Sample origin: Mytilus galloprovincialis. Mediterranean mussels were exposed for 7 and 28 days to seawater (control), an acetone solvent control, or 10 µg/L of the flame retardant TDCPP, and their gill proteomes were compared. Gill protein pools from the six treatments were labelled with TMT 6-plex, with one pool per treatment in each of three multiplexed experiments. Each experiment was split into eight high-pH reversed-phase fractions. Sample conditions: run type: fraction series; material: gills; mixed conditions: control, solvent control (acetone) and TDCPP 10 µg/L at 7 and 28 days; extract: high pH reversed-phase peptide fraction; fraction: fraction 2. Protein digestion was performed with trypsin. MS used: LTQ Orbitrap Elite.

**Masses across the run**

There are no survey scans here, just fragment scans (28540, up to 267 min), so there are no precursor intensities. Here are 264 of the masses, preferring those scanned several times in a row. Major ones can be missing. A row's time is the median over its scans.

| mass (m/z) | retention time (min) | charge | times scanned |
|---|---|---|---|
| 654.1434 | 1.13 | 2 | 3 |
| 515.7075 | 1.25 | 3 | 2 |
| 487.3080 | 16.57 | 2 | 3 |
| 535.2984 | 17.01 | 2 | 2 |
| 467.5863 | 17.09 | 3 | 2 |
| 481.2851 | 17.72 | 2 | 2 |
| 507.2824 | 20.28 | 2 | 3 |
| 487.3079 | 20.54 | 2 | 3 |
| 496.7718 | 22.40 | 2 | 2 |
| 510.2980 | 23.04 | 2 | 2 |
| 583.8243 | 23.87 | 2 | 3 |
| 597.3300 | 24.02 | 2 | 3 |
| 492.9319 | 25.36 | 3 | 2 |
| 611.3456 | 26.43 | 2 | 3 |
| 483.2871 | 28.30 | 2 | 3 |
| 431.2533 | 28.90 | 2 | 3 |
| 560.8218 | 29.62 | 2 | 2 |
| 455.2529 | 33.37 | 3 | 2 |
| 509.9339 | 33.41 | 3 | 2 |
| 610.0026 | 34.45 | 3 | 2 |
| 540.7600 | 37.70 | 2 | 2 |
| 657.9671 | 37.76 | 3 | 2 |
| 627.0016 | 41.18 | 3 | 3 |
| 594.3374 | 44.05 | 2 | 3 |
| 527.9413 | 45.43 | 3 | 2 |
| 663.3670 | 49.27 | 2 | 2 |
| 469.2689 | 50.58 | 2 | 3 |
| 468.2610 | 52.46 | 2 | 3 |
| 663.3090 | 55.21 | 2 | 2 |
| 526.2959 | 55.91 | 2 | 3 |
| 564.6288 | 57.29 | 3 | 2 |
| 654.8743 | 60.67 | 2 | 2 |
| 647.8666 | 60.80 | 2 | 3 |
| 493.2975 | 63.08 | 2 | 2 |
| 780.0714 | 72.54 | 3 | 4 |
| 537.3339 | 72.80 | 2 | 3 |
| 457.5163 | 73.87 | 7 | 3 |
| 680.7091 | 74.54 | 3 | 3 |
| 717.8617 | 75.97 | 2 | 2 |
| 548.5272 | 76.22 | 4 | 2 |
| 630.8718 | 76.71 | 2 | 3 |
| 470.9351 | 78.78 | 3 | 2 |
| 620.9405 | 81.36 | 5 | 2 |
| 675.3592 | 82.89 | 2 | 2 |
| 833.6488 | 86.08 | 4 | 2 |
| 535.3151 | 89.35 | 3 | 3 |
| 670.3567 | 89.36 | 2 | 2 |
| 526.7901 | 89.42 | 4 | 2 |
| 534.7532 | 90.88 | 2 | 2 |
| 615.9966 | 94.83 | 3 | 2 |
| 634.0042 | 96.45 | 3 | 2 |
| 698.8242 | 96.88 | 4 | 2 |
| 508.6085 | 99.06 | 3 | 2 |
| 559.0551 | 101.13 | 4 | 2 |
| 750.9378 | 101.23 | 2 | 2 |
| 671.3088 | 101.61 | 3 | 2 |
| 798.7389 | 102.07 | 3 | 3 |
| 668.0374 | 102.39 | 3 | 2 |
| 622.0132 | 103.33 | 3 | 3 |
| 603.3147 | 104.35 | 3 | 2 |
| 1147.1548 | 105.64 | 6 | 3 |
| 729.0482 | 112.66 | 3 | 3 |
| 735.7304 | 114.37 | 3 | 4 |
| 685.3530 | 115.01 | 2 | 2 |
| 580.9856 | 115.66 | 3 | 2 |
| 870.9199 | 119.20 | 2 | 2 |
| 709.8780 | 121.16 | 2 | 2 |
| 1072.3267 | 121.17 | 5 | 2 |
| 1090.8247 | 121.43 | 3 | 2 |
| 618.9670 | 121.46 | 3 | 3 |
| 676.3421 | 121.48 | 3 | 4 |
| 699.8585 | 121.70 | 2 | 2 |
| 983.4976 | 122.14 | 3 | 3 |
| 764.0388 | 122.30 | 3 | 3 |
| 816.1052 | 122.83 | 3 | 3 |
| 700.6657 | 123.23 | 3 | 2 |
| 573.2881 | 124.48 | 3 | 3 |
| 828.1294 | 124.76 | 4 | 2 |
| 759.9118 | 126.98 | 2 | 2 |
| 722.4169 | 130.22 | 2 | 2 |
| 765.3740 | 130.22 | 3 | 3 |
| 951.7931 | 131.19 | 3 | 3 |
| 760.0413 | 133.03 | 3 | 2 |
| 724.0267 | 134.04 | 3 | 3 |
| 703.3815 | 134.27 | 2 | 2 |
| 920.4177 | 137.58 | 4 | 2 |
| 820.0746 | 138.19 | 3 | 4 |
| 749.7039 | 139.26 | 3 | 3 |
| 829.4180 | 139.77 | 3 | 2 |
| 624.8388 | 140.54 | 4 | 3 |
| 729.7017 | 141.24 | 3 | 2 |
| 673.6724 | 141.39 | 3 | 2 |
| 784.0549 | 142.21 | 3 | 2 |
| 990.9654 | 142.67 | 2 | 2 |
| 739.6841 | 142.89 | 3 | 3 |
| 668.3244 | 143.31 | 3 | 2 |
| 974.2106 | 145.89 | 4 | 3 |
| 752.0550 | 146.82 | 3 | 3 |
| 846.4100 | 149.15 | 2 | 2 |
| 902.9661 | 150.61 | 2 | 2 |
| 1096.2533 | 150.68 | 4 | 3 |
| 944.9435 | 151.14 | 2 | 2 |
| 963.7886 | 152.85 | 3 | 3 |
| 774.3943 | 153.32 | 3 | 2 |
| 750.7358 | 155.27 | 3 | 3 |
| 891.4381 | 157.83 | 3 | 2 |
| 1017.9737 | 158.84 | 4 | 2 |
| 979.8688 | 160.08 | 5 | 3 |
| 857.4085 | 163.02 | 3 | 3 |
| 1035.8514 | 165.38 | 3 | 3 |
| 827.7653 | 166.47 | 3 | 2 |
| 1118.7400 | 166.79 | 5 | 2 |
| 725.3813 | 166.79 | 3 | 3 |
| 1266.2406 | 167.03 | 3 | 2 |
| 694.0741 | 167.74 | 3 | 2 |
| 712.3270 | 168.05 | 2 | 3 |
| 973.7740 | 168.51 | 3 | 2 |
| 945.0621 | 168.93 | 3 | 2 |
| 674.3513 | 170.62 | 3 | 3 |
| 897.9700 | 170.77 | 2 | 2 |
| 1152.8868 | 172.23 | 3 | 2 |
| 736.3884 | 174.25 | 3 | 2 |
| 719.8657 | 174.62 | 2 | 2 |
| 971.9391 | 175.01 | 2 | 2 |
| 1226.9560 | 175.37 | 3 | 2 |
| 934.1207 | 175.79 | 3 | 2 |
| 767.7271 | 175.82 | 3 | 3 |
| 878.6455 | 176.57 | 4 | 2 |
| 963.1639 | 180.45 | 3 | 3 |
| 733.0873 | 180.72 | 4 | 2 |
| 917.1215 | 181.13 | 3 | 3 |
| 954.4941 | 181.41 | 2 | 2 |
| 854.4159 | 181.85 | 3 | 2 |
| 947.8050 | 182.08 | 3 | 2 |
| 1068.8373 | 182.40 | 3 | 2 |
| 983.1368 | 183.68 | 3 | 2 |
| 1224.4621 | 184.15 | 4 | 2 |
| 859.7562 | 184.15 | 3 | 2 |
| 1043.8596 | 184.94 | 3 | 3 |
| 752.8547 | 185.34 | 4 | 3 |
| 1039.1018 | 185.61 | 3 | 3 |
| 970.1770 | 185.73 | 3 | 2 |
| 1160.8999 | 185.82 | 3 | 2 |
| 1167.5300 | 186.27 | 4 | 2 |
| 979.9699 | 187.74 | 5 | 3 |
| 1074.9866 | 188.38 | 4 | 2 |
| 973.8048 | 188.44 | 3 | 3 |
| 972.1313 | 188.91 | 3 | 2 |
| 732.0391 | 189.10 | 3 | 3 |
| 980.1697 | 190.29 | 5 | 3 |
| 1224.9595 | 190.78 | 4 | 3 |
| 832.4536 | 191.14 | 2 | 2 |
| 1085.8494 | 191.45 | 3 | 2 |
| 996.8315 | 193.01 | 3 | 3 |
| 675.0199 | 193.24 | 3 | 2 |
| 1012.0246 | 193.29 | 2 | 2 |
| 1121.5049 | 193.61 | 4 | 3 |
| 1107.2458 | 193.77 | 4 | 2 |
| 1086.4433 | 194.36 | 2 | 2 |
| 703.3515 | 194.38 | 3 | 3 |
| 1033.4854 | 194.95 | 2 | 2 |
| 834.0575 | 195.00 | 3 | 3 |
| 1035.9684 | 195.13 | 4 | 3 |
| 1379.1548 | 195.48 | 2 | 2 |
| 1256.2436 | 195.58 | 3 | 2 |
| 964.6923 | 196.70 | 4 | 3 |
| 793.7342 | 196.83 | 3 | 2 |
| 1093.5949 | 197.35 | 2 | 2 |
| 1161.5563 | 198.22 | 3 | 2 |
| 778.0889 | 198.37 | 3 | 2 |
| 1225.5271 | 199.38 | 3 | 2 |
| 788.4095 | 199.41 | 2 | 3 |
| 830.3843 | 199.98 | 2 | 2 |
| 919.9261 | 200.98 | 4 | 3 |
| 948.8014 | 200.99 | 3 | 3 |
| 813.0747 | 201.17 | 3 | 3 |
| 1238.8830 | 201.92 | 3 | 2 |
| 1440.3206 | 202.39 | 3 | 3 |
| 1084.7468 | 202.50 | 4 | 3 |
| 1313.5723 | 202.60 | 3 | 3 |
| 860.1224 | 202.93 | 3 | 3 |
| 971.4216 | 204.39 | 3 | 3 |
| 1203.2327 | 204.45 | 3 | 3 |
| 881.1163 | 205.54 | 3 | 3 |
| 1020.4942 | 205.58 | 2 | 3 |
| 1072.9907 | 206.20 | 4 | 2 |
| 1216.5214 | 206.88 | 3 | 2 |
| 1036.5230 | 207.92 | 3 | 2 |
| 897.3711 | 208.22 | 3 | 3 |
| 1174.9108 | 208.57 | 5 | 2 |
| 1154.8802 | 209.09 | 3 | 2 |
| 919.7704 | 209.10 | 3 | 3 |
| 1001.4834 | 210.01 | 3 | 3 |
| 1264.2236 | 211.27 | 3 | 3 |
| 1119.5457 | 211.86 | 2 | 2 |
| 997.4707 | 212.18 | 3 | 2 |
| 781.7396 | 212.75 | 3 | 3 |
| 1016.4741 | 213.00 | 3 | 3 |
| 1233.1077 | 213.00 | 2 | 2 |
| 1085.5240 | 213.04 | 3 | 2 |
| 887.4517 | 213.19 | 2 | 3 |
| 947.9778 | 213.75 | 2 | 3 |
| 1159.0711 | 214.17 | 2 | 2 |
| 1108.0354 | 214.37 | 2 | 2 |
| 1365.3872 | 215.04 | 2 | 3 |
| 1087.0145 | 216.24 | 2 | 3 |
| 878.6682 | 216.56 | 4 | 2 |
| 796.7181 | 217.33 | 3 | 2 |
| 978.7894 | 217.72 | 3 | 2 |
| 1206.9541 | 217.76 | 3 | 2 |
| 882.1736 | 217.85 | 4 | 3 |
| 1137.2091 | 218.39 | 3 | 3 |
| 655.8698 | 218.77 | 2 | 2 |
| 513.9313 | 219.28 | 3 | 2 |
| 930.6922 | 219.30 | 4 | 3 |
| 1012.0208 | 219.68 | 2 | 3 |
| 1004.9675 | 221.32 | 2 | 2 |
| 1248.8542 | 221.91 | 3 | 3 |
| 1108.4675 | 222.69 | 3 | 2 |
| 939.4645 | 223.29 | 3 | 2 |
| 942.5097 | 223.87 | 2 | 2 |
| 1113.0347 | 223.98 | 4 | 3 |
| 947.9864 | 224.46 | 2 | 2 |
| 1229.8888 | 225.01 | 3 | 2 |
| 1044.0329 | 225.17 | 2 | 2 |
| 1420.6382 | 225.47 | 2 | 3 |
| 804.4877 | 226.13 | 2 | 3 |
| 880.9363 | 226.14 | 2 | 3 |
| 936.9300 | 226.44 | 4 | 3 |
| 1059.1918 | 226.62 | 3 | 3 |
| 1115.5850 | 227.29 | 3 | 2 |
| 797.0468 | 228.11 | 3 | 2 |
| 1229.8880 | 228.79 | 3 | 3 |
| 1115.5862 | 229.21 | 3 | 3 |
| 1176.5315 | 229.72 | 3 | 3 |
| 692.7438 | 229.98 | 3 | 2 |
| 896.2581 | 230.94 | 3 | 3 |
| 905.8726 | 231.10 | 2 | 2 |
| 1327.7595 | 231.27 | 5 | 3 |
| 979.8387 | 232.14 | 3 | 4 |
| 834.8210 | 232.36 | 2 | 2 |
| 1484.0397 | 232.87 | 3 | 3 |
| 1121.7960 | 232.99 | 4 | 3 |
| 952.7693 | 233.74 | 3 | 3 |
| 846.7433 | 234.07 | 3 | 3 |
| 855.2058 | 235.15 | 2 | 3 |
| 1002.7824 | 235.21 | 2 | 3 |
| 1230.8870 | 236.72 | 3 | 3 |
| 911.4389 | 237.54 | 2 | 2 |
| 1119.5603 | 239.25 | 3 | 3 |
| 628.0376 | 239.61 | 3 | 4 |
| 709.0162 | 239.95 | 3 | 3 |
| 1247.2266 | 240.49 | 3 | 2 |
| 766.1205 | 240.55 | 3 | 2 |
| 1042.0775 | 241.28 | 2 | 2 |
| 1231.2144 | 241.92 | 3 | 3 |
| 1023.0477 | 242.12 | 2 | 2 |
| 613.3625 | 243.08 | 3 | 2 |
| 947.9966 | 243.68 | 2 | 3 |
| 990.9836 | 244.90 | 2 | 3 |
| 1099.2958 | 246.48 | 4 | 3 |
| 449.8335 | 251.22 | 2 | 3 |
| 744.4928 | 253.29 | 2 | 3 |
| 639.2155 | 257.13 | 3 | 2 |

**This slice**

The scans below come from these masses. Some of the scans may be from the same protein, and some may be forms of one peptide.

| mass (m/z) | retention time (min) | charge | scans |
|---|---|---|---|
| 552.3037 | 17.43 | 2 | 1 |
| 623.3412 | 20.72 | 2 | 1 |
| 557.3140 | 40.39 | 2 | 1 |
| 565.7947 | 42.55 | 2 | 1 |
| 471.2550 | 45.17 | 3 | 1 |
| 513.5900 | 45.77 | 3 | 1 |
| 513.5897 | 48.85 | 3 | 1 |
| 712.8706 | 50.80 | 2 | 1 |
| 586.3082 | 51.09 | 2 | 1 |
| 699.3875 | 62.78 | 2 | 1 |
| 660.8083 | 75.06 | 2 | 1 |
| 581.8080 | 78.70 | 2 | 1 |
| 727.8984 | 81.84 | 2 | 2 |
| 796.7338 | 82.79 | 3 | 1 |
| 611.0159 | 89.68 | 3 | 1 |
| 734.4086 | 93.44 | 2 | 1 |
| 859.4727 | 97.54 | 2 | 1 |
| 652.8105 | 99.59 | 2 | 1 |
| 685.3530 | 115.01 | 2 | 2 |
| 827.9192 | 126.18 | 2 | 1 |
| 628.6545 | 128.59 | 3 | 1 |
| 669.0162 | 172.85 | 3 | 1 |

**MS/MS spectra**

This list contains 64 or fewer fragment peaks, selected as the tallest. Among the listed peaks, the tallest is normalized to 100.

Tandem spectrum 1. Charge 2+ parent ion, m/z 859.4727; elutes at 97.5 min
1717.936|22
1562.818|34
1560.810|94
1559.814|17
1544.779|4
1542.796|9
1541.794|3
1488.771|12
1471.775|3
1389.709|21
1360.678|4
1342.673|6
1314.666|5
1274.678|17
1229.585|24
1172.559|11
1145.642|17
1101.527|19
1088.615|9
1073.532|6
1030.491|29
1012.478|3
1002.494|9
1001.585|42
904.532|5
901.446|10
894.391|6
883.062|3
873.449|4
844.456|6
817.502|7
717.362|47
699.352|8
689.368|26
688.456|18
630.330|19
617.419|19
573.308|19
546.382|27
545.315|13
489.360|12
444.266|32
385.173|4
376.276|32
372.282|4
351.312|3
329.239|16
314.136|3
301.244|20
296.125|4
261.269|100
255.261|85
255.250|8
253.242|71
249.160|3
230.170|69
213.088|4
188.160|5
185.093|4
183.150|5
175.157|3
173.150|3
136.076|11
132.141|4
Interpreted peaks:
376.28  y1 +K[TMT6plex]
489.36  y2 +L
546.38  y3 +G
617.42  y4 +A
688.46  y5 +A
817.50  y6 +E
904.53  y7 +S
1001.59  y8 +P
1088.62  y9 +S
1145.64  y10 +G
1274.68  y11 +E
1389.71  y12 +D
329.24  b1 +[TMT6plex]-V
444.27  b2 +D
573.31  b3 +E
630.33  b4 +G
717.36  b5 +S
901.45  b7 +PS
1030.49  b8 +E
1101.53  b9 +A
1172.56  b10 +A
1229.59  b11 +G
1342.67  b12 +L
699.35  b5-H2O
1012.48  b8-H2O
301.24  a1
545.32  a3
689.37  a5
873.45  a7
1002.49  a8
1073.53  a9
1717.94  p
185.09  int. SP
296.13  int. PSE-H2O
314.14  int. PSE
385.17  int. PSEA
230.17  intact tag
Match: [TMT6plex]-VDEGSPSEAAGLK[TMT6plex]
Probability correct: 0.99

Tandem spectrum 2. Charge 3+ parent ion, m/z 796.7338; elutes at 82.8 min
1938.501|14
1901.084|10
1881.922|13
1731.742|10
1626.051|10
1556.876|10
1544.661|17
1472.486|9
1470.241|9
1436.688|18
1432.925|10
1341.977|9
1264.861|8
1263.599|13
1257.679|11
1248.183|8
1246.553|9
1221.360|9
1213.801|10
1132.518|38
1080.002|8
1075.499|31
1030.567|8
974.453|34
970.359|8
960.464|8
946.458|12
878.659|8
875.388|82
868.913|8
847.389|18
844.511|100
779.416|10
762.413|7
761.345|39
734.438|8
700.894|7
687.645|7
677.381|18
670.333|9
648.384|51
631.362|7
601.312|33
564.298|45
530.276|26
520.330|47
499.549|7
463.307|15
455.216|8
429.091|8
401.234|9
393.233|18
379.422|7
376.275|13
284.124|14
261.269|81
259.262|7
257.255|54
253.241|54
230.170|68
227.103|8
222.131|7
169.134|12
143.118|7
Interpreted peaks:
376.28  y1 +K[TMT6plex]
463.31  y2 +S
520.33  y3 +G
648.38  y4 +Q
844.51  y6 +PV
1030.57  y8 +GE
401.23  b2 +[TMT6plex]-GN
530.28  b3 +E
601.31  b4 +A
761.35  b5 +C[Carbamidomethyl]
875.39  b6 +N
974.45  b7 +V
1075.50  b8 +T
1132.52  b9 +G
1544.66  b13
631.36  y4-NH3
847.39  a6
946.46  a7
227.10  int. PE
284.12  int. GPE
230.17  intact tag
Match: [TMT6plex]-GNEAC[Carbamidomethyl]NVTGPEGEPVQGSK[TMT6plex]
Probability correct: 0.99

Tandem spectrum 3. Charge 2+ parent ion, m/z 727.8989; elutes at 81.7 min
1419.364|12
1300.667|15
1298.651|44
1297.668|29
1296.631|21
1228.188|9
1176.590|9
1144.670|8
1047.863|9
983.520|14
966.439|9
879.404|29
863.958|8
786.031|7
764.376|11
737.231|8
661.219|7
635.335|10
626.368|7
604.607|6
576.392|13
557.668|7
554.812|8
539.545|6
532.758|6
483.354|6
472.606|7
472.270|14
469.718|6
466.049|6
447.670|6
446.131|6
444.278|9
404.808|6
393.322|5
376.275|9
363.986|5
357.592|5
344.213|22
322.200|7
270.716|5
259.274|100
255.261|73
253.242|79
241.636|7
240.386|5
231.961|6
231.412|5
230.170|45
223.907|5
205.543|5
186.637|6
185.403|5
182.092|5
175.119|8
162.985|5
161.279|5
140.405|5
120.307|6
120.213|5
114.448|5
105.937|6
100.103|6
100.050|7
Interpreted peaks:
376.28  y1 +K[TMT6plex]
576.39  y3 +SL
983.52  y6 +YED
344.21  b1 +[TMT6plex]-N
472.27  b2 +Q
635.34  b3 +Y
764.38  b4 +E
879.40  b5 +D
966.44  b6 +S
444.28  a2
230.17  intact tag
Match: [TMT6plex]-NQYEDSLK[TMT6plex]
Probability correct: 0.90

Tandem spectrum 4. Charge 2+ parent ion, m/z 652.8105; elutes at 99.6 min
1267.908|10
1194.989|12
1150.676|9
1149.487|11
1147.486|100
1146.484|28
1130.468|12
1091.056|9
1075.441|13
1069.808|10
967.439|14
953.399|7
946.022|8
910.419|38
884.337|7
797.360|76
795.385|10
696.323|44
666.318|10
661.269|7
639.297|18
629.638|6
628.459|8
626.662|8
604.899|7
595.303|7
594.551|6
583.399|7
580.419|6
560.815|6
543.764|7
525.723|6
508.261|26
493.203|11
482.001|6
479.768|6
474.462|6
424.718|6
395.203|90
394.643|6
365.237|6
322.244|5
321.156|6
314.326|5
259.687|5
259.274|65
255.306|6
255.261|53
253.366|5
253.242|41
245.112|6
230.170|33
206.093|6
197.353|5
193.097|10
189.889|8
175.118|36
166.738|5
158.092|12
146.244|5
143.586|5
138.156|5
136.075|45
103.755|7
Interpreted peaks:
175.12  y1 +R
395.20  y3 +GY
666.32  y6 +GVD
797.36  y7 +M
508.26  b2 +[TMT6plex]-YD
639.30  b3 +M
696.32  b4 +G
795.39  b5 +V
910.42  b6 +D
967.44  b7 +G
158.09  y1-NH3
321.16  y2-NH3
493.20  y4-NH3
365.24  a1
136.08  imm. Y
230.17  intact tag
Match: [TMT6plex]-YDMGVDGYR
Probability correct: 0.99

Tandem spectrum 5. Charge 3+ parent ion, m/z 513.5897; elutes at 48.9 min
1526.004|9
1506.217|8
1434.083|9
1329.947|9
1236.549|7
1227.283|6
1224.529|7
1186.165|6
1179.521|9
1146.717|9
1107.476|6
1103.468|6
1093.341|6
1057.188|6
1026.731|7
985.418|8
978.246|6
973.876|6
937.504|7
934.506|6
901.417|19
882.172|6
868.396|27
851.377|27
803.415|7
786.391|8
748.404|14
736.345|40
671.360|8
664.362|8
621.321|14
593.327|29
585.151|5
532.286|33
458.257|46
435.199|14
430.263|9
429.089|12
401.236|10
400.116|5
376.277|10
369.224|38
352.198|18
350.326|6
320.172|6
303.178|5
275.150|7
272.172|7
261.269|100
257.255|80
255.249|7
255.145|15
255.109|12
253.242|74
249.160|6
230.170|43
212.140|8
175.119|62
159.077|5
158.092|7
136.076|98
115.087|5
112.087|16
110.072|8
Interpreted peaks:
175.12  y1 +R
272.17  y2 +P
369.22  y3 +P
532.29  y4 +Y
803.42  y6 +DR
401.24  b3 +[TMT6plex]-GGG
458.26  b4 +G
621.32  b5 +Y
736.35  b6 +D
851.38  b7 +D
158.09  y1-NH3
255.15  y2-NH3
352.20  y3-NH3
671.36  y5-NH3
786.39  y6-NH3
901.42  y7-NH3
430.26  a4
593.33  a5
320.17  int. RY
435.20  int. DRY
112.09  imm. R-NH3
136.08  imm. Y
230.17  intact tag
Match: [TMT6plex]-GGGGYDDRYPPR
Probability correct: 0.99

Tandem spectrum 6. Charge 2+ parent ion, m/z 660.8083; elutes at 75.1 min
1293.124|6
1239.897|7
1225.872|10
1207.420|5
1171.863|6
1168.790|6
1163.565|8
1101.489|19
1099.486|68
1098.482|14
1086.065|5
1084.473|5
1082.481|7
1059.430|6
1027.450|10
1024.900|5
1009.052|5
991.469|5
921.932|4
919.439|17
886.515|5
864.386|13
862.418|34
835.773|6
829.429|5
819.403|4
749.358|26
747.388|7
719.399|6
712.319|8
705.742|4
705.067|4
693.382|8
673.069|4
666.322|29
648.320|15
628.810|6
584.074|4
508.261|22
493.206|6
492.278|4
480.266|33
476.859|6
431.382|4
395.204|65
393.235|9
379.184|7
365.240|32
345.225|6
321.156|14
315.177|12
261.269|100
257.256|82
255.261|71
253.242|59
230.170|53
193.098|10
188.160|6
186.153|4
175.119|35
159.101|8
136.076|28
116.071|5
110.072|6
Relative to scan 4, the neutral mass is about 16.00 Da heavier. The peaks in common include that scan's b2, y1, y3 and y6. Shifted by that mass: that scan's b4 to 712.32.
Interpreted peaks:
175.12  y1 +R
395.20  y3 +GY
666.32  y6 +GVD
393.24  b1 +[TMT6plex]-Y
508.26  b2 +D
712.32  b4 +M[Oxidation]G
321.16  y2-NH3
493.21  y4-NH3
749.36  y7-CH4SO
864.39  y8-CH4SO
648.32  b4-CH4SO
747.39  b5-CH4SO
862.42  b6-CH4SO
919.44  b7-CH4SO
365.24  a1
480.27  a2
628.81  p-CH4SO++
136.08  imm. Y
230.17  intact tag
Match: [TMT6plex]-YDM[Oxidation]GVDGYR
Probability correct: 0.99

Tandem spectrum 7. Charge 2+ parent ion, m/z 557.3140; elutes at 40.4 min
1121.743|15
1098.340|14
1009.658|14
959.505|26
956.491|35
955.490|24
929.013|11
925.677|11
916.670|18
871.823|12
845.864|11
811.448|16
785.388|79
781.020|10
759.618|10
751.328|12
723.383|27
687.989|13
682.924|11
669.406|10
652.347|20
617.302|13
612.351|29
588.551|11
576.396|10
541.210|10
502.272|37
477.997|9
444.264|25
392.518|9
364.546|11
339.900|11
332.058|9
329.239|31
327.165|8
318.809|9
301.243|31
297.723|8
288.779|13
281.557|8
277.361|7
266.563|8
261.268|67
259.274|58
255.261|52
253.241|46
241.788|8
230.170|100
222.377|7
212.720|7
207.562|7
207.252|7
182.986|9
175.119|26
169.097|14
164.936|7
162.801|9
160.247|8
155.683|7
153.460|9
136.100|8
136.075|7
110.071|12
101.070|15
Interpreted peaks:
175.12  y1 +R
502.27  y4 +AQQ
617.30  y5 +D
785.39  y7 +PA
329.24  b1 +[TMT6plex]-V
612.35  b4 +PAD
811.45  b6 +AQ
301.24  a1
101.07  imm. Q
230.17  intact tag
Match: [TMT6plex]-VPADAQQR
Probability correct: 0.95

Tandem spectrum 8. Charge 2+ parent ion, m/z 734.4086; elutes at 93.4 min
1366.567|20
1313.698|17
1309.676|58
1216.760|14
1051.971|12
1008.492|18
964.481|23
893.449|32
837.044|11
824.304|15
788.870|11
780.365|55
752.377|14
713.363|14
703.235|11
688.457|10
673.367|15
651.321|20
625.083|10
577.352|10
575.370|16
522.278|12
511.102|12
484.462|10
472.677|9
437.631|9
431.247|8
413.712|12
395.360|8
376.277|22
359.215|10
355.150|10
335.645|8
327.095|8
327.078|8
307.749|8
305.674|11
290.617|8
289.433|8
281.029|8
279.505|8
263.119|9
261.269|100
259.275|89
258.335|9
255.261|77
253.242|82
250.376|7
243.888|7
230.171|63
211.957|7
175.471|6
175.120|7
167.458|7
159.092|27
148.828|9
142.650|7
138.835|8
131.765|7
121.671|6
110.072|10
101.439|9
Interpreted peaks:
376.28  y1 +K[TMT6plex]
575.37  y3 +AQ
688.46  y4 +I
359.22  b1 +[TMT6plex]-E
522.28  b2 +Y
651.32  b3 +E
780.37  b4 +E
893.45  b5 +I
964.48  b6 +A
230.17  intact tag
Match: [TMT6plex]-EYEEIAQK[TMT6plex]
Probability correct: 0.99

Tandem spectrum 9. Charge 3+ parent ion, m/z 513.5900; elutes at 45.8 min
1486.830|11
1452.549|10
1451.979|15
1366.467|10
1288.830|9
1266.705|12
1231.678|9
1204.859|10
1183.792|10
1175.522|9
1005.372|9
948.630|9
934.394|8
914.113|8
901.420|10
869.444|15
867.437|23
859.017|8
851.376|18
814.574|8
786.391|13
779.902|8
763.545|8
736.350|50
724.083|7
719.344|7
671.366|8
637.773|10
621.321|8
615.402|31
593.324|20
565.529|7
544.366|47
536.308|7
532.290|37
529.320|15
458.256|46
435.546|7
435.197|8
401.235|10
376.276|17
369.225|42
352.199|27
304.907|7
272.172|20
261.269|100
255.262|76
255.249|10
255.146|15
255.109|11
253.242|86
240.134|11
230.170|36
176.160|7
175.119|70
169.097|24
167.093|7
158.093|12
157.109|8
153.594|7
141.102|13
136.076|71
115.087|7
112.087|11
Same precursor as scan 5, but 3 min earlier. Shared peaks include scan 5's b4, b5, b6, b7, y1, y2, y3 and y4.
Interpreted peaks:
175.12  y1 +R
272.17  y2 +P
369.23  y3 +P
532.29  y4 +Y
401.24  b3 +[TMT6plex]-GGG
458.26  b4 +G
621.32  b5 +Y
736.35  b6 +D
851.38  b7 +D
157.11  y1-H2O
158.09  y1-NH3
255.15  y2-NH3
352.20  y3-NH3
671.37  y5-NH3
786.39  y6-NH3
901.42  y7-NH3
593.32  a5
435.20  int. DRY
112.09  imm. R-NH3
136.08  imm. Y
230.17  intact tag
Match: [TMT6plex]-GGGGYDDRYPPR
Probability correct: 0.99

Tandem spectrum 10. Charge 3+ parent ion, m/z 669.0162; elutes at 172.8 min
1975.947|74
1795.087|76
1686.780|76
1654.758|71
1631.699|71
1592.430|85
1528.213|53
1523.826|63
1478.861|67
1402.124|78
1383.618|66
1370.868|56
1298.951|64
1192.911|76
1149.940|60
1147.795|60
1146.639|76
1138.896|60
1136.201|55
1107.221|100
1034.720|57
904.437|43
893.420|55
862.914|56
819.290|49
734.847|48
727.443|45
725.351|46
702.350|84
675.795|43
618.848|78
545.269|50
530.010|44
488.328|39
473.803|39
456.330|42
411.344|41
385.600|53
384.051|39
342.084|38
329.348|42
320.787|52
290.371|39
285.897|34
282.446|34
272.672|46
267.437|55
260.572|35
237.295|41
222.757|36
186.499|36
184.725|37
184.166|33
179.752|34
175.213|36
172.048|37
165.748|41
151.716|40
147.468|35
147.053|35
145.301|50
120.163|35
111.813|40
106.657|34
Interpreted peaks: none
Match: no peptide assigned

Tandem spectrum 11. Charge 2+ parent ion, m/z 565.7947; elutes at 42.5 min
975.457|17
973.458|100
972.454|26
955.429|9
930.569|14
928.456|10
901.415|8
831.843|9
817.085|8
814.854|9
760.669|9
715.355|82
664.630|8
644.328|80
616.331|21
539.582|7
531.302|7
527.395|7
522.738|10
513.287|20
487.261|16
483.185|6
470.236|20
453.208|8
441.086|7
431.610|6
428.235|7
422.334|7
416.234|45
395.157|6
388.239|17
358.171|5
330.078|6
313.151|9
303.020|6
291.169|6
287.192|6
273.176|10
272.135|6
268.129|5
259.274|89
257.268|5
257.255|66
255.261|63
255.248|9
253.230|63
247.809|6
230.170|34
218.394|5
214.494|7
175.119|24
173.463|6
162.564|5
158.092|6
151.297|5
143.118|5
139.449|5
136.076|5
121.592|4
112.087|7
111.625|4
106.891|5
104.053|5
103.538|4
Interpreted peaks:
175.12  y1 +R
487.26  y4 +PTN
715.36  y6 +PM
287.19  b1 +[TMT6plex]-G
416.23  b2 +E
513.29  b3 +P
644.33  b4 +M
158.09  y1-NH3
272.14  y2-NH3
470.24  y4-NH3
388.24  a2
616.33  a4
313.15  int. PTN
104.05  imm. M
112.09  imm. R-NH3
230.17  intact tag
Match: [TMT6plex]-GEPMPTNR
Probability correct: 0.90

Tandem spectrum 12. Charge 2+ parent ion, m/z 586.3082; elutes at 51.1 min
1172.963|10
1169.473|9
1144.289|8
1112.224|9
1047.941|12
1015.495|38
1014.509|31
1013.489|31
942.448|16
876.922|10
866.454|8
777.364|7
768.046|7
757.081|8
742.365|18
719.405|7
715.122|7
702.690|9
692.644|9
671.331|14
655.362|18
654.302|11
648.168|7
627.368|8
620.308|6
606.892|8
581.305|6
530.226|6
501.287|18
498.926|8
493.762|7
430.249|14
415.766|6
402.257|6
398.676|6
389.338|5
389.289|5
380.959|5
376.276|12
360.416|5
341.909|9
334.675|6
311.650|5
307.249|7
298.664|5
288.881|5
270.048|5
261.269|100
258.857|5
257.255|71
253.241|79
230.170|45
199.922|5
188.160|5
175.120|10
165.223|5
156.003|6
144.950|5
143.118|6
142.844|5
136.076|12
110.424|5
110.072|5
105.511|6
Interpreted peaks:
175.12  y1 +R
671.33  y6
742.37  y7 +A
430.25  b2 +[TMT6plex]-AE
501.29  b3 +A
655.36  b5 +PG
866.45  b7 +PN
654.30  y6-NH3
402.26  a2
627.37  a5
230.17  intact tag
Match: [TMT6plex]-AEAPGPNMR
Probability correct: 0.90

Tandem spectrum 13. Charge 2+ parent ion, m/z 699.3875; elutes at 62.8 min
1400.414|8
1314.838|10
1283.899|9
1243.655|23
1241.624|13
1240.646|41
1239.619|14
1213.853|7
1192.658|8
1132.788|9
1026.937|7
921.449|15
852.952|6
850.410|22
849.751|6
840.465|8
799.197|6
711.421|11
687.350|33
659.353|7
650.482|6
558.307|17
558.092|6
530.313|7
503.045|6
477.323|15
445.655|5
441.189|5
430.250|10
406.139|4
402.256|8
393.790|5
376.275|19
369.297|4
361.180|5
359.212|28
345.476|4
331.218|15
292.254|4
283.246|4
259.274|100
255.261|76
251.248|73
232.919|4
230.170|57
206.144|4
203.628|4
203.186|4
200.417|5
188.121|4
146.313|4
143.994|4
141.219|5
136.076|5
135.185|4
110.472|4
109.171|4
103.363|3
Interpreted peaks:
376.28  y1 +K[TMT6plex]
477.32  y2 +T
711.42  y4 +YA
840.47  y5 +E
359.21  b1 +[TMT6plex]-E
430.25  b2 +A
558.31  b3 +Q
687.35  b4 +E
850.41  b5 +Y
921.45  b6 +A
331.22  a1
402.26  a2
530.31  a3
659.35  a4
136.08  imm. Y
230.17  intact tag
Match: [TMT6plex]-EAQEYATK[TMT6plex]
Probability correct: 0.99

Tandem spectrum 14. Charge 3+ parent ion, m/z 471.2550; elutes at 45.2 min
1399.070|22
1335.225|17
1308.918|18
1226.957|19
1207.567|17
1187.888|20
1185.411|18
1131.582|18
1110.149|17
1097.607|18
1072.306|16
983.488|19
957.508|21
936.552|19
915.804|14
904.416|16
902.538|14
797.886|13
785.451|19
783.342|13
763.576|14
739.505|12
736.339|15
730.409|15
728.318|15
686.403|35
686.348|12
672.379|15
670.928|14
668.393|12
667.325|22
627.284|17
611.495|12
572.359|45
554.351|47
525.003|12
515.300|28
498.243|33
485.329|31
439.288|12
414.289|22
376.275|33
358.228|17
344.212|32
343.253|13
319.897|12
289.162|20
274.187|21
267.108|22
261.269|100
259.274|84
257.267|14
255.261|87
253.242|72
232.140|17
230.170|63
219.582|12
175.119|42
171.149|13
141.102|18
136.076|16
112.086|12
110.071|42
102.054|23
Interpreted peaks:
175.12  y1 +R
232.14  y2 +G
498.24  y4 +HE
627.28  y5 +E
343.25  b1 +[TMT6plex]-L
414.29  b2 +A
485.33  b3 +A
572.36  b4 +S
686.40  b5 +N
554.35  b4-H2O
668.39  b5-H2O
102.05  imm. E
110.07  imm. H
112.09  imm. R-NH3
230.17  intact tag
Match: [TMT6plex]-LAASNVEHEGR
Probability correct: 0.98

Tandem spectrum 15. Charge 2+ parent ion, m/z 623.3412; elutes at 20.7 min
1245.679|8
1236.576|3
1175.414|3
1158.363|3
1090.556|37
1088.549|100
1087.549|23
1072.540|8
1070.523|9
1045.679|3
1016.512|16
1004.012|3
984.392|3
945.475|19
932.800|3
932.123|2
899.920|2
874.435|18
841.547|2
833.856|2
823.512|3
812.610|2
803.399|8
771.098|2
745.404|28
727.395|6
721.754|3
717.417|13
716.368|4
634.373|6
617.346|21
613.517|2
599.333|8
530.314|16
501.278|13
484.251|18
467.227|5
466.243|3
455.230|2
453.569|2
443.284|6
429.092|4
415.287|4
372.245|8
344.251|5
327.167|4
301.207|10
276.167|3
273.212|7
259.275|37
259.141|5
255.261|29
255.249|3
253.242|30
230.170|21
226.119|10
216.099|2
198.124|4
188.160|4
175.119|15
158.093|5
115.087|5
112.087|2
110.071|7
Interpreted peaks:
175.12  y1 +R
276.17  y2 +T
501.28  y4 +PQ
716.37  y6 +SQ
803.40  y7 +S
874.44  y8 +A
945.48  y9 +A
301.21  b1 +[TMT6plex]-A
372.25  b2 +A
443.28  b3 +A
530.31  b4 +S
617.35  b5 +S
745.40  b6 +Q
158.09  y1-NH3
259.14  y2-NH3
484.25  y4-NH3
599.33  b5-H2O
727.40  b6-H2O
273.21  a1
344.25  a2
415.29  a3
1245.68  p
327.17  int. PQT
112.09  imm. R-NH3
230.17  intact tag
Match: [TMT6plex]-AAASSQPQTR
Probability correct: 0.99

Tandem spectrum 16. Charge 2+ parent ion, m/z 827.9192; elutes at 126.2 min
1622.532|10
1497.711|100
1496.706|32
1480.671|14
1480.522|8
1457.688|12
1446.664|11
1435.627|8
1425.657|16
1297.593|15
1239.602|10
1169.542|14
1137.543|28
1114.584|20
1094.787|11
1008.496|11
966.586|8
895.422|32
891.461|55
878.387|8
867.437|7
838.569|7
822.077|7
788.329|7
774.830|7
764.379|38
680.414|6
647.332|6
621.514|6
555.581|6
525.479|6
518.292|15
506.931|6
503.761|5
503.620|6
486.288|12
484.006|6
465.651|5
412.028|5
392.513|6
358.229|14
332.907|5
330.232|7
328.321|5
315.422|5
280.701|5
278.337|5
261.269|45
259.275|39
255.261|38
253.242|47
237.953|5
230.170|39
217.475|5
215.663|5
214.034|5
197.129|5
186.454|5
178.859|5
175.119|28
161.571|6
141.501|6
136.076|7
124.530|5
Interpreted peaks:
175.12  y1 +R
518.29  y4 +LTE
647.33  y5 +E
891.46  y7 +MI
1169.54  y9 +YD
1297.59  y10 +Q
358.23  b1 +[TMT6plex]-Q
486.29  b2 +Q
764.38  b4 +YD
895.42  b5 +M
1008.50  b6 +I
1137.54  b7 +E
878.39  b5-NH3
330.23  a1
136.08  imm. Y
230.17  intact tag
Match: [TMT6plex]-QQYDMIELTER
Probability correct: 0.99

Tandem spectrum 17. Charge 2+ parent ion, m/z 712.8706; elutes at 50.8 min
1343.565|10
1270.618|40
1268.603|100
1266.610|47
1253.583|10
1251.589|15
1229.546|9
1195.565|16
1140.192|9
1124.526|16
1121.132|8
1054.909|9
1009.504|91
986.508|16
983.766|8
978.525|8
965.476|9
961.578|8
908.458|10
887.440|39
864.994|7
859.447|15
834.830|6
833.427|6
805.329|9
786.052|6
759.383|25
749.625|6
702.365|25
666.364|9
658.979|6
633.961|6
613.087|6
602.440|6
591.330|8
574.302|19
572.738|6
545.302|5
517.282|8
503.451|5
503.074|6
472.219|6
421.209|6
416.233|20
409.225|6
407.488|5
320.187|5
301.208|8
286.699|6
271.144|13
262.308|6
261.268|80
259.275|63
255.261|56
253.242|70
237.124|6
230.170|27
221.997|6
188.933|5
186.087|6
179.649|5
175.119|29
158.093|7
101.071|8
Interpreted peaks:
175.12  y1 +R
666.36  y5
908.46  y8 +GQG
1009.50  y9 +T
1124.53  y10 +D
301.21  b1 +[TMT6plex]-A
416.23  b2 +D
517.28  b3 +T
574.30  b4 +G
702.37  b5 +Q
759.38  b6 +G
887.44  b7 +Q
986.51  b8 +V
158.09  y1-NH3
833.43  y7-H2O
859.45  a7
101.07  imm. Q
230.17  intact tag
Match: [TMT6plex]-ADTGQGQVTYR
Probability correct: 0.99

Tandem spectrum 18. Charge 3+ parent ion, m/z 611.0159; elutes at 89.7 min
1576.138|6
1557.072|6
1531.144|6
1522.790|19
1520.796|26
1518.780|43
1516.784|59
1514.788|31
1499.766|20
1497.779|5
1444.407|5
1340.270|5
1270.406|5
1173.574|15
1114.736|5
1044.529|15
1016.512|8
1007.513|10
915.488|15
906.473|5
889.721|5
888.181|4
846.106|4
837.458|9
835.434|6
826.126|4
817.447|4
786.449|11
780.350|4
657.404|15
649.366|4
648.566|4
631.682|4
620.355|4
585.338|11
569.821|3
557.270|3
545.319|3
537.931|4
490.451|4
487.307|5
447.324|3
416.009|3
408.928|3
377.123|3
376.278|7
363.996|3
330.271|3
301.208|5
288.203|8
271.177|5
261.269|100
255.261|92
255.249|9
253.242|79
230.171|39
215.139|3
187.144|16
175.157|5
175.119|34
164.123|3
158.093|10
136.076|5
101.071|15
Interpreted peaks:
175.12  y1 +R
288.20  y2 +L
657.40  y5 +LQQ
786.45  y6 +E
915.49  y7 +E
1044.53  y8 +E
1173.57  y9 +E
301.21  b1 +[TMT6plex]-A
158.09  y1-NH3
271.18  y2-NH3
101.07  imm. Q
230.17  intact tag
Match: [TMT6plex]-AK[TMT6plex]EEEELQQLR
Probability correct: 0.99

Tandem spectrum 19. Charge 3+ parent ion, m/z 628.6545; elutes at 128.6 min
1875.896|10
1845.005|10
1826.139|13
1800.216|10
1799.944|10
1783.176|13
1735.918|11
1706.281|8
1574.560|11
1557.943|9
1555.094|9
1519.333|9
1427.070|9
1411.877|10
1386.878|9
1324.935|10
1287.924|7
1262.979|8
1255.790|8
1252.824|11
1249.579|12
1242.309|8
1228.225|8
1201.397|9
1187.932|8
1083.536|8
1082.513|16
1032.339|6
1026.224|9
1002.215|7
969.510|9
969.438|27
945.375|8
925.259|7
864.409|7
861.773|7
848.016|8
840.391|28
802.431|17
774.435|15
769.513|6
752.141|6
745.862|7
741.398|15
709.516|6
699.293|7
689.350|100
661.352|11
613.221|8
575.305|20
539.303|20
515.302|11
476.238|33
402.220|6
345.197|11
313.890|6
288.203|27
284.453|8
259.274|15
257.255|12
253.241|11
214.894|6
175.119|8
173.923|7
Interpreted peaks:
175.12  y1 +R
288.20  y2 +I
539.30  y4 +HN
840.39  y7 +GED
969.44  y8 +E
1082.51  y9 +L
345.20  b1 +[TMT6plex]-D
476.24  b2 +M
575.31  b3 +V
689.35  b4 +N
802.43  b5 +I
661.35  a4
774.44  a5
Match: [TMT6plex]-DMVNILEGEDHNIR
Probability correct: 0.99

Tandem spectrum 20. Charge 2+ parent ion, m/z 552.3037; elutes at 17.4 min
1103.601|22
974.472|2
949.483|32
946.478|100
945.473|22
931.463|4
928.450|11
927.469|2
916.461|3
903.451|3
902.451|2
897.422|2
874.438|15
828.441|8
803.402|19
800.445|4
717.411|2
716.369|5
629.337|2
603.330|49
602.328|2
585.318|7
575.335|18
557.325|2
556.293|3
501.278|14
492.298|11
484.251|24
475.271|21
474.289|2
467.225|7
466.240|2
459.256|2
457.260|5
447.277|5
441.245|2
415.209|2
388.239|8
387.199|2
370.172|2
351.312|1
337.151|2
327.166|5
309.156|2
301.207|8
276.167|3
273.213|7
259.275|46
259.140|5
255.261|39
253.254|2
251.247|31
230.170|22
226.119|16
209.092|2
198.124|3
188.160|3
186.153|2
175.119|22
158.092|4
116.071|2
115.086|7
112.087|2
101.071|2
Compared with scan 15, this peptide measures about 142.07 Da lighter. The peaks in common include scan 15's b1, y1, y2, y4, y6 and y7. Moved by the same mass: scan 15's b4 to 388.24 (b2 here), b5 to 475.27 (b3 here), b6 to 603.33 (b4 here).
Interpreted peaks:
175.12  y1 +R
276.17  y2 +T
501.28  y4 +PQ
629.34  y5 +Q
716.37  y6 +S
803.40  y7 +S
301.21  b1 +[TMT6plex]-A
388.24  b2 +S
475.27  b3 +S
603.33  b4 +Q
828.44  b6 +PQ
158.09  y1-NH3
259.14  y2-NH3
387.20  y3-NH3
484.25  y4-NH3
457.26  b3-H2O
585.32  b4-H2O
273.21  a1
447.28  a3
575.34  a4
800.45  a6
1103.60  p
309.16  int. PQT-H2O
327.17  int. PQT
101.07  imm. Q
112.09  imm. R-NH3
230.17  intact tag
Match: [TMT6plex]-ASSQPQTR
Probability correct: 0.99

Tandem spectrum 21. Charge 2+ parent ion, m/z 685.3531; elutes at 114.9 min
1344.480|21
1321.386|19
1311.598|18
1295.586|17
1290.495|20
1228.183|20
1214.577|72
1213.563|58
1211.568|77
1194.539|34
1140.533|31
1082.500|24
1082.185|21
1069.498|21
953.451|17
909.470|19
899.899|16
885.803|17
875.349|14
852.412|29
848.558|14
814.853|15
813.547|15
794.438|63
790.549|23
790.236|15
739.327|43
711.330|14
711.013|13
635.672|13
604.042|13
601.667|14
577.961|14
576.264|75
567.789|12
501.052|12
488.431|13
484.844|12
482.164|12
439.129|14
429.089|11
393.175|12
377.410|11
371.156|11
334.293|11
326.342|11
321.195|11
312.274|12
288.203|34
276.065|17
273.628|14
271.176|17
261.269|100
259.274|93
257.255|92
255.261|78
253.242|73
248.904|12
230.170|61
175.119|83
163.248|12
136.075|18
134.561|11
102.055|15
Interpreted peaks:
175.12  y1 +R
288.20  y2 +L
794.44  y6
909.47  y7 +D
1069.50  y8 +C[Carbamidomethyl]
576.26  b3 +[TMT6plex]-AC[Carbamidomethyl]D
739.33  b4 +Y
852.41  b5 +I
953.45  b6 +T
1082.50  b7 +E
271.18  y2-NH3
711.33  a4
439.13  int. C[Carbamidomethyl]DY
102.06  imm. E
136.08  imm. Y
230.17  intact tag
Match: [TMT6plex]-AC[Carbamidomethyl]DYITELR
Probability correct: 0.98

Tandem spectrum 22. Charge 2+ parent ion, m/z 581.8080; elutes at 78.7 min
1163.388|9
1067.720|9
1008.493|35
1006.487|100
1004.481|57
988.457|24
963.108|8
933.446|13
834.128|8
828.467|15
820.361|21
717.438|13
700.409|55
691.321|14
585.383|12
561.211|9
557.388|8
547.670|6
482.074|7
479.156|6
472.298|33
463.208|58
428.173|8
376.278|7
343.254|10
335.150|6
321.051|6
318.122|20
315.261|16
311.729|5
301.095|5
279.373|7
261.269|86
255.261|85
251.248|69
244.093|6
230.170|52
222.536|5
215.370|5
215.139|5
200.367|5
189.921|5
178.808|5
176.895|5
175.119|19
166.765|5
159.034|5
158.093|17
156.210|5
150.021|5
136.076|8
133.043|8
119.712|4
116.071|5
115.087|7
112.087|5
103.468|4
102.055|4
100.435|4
Interpreted peaks:
175.12  y1 +R
335.15  y2 +C[Carbamidomethyl]
463.21  y3 +Q
691.32  y5 +ID
820.36  y6 +E
343.25  b1 +[TMT6plex]-I
472.30  b2 +E
585.38  b3 +I
700.41  b4 +D
828.47  b5 +Q
158.09  y1-NH3
318.12  y2-NH3
561.21  y4-NH3
315.26  a1
557.39  a3
102.06  imm. E
112.09  imm. R-NH3
133.04  imm. C(cam)
230.17  intact tag
Match: [TMT6plex]-IEIDQC[Carbamidomethyl]R
Probability correct: 0.85

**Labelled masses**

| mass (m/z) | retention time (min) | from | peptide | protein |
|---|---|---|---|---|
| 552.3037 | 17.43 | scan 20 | [TMT6plex]-ASSQPQTR | Uncharacterized protein (A0A8B6BQZ3) |
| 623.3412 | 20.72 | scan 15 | [TMT6plex]-AAASSQPQTR | Uncharacterized protein (A0A8B6BQZ3) |
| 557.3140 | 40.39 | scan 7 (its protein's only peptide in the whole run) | [TMT6plex]-VPADAQQR | Alpha-N-acetylglucosaminidase (A0A8B6CVJ3) (rests on one peptide) |
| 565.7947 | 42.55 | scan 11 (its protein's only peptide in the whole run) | [TMT6plex]-GEPMPTNR | Uncharacterized protein (A0A8B6EWP1) (rests on one peptide) |
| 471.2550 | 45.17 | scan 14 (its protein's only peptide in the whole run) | [TMT6plex]-LAASNVEHEGR | Neurotrypsin (A0A8B6BJU2) (rests on one peptide) |
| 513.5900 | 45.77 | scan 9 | [TMT6plex]-GGGGYDDRYPPR | Heterogeneous nuclear ribonucleoprotein L (A0A8B6DVD9) |
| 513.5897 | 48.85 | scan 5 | [TMT6plex]-GGGGYDDRYPPR | Heterogeneous nuclear ribonucleoprotein L (A0A8B6DVD9) |
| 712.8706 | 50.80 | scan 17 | [TMT6plex]-ADTGQGQVTYR | Upstream stimulatory factor (A0A8B6DLM5) |
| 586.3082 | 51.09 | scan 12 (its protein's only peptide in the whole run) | [TMT6plex]-AEAPGPNMR | LIM domain-binding protein 3 (A0A8B6FH76) (rests on one peptide) |
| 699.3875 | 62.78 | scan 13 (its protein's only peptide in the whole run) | [TMT6plex]-EAQEYATK[TMT6plex] | Intraflagellar transport protein 88 homolog (A0A8B6FP75) (rests on one peptide) |
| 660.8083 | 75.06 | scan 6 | [TMT6plex]-YDM[Oxidation]GVDGYR | Y-box-binding protein 1 (A0A8B6CIF3) |
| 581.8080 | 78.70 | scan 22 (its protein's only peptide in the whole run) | [TMT6plex]-IEIDQC[Carbamidomethyl]R | Kinesin-like protein (A0A8B6EJE5) (rests on one peptide) |
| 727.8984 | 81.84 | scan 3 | [TMT6plex]-NQYEDSLK[TMT6plex] | Dynein heavy chain, axonemal (A0A8B6BVQ6) |
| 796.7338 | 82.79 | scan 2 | [TMT6plex]-GNEAC[Carbamidomethyl]NVTGPEGEPVQGSK[TMT6plex] | Y-box-binding protein 1 (A0A8B6CIF3) |
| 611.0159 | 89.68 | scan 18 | [TMT6plex]-AK[TMT6plex]EEEELQQLR | Troponin T, fast skeletal muscle (A0A8B6H8S1) |
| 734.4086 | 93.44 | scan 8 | [TMT6plex]-EYEEIAQK[TMT6plex] | Dynein heavy chain, axonemal (A0A8B6BVQ6) |
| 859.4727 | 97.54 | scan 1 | [TMT6plex]-VDEGSPSEAAGLK[TMT6plex] | Na(+)/H(+) exchange regulatory cofactor NHE-RF1 (A0A8B6EU84) |
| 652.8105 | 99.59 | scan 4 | [TMT6plex]-YDMGVDGYR | Y-box-binding protein 1 (A0A8B6CIF3) |
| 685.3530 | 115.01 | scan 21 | [TMT6plex]-AC[Carbamidomethyl]DYITELR | Upstream stimulatory factor (A0A8B6DLM5) |
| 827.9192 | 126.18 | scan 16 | [TMT6plex]-QQYDMIELTER | Troponin T, fast skeletal muscle (A0A8B6H8S1) |
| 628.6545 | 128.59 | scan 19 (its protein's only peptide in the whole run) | [TMT6plex]-DMVNILEGEDHNIR | Myeloid differentiation primary response protein MyD88 (A0A8B6EZT9) (rests on one peptide) |
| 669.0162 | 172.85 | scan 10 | not assigned | - |

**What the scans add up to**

- Scans 2, 4 and 6: 2 peptides of Y-box-binding protein 1 (MGAL_10B092435, A0A8B6CIF3). These scans cover residues 83-101 and 189-197 of its 284 residues.
- Scans 3 and 8: 2 peptides of Dynein heavy chain, axonemal (MGAL_10B002920, A0A8B6BVQ6). These scans cover residues 578-585 and 668-675 of its 3340 residues.
- Scans 15 and 20: 2 peptides of Uncharacterized protein (MGAL_10B011262, A0A8B6BQZ3). These scans cover residues 38-47 of its 146 residues.
- Scans 16 and 18: 2 peptides of Troponin T, fast skeletal muscle (MGAL_10B040486, A0A8B6H8S1). These scans cover residues 58-68 and 221-231 of its 323 residues.
- Scans 17 and 21: 2 peptides of Upstream stimulatory factor (MGAL_10B045690, A0A8B6DLM5). These scans cover residues 63-73 and 255-263 of its 318 residues.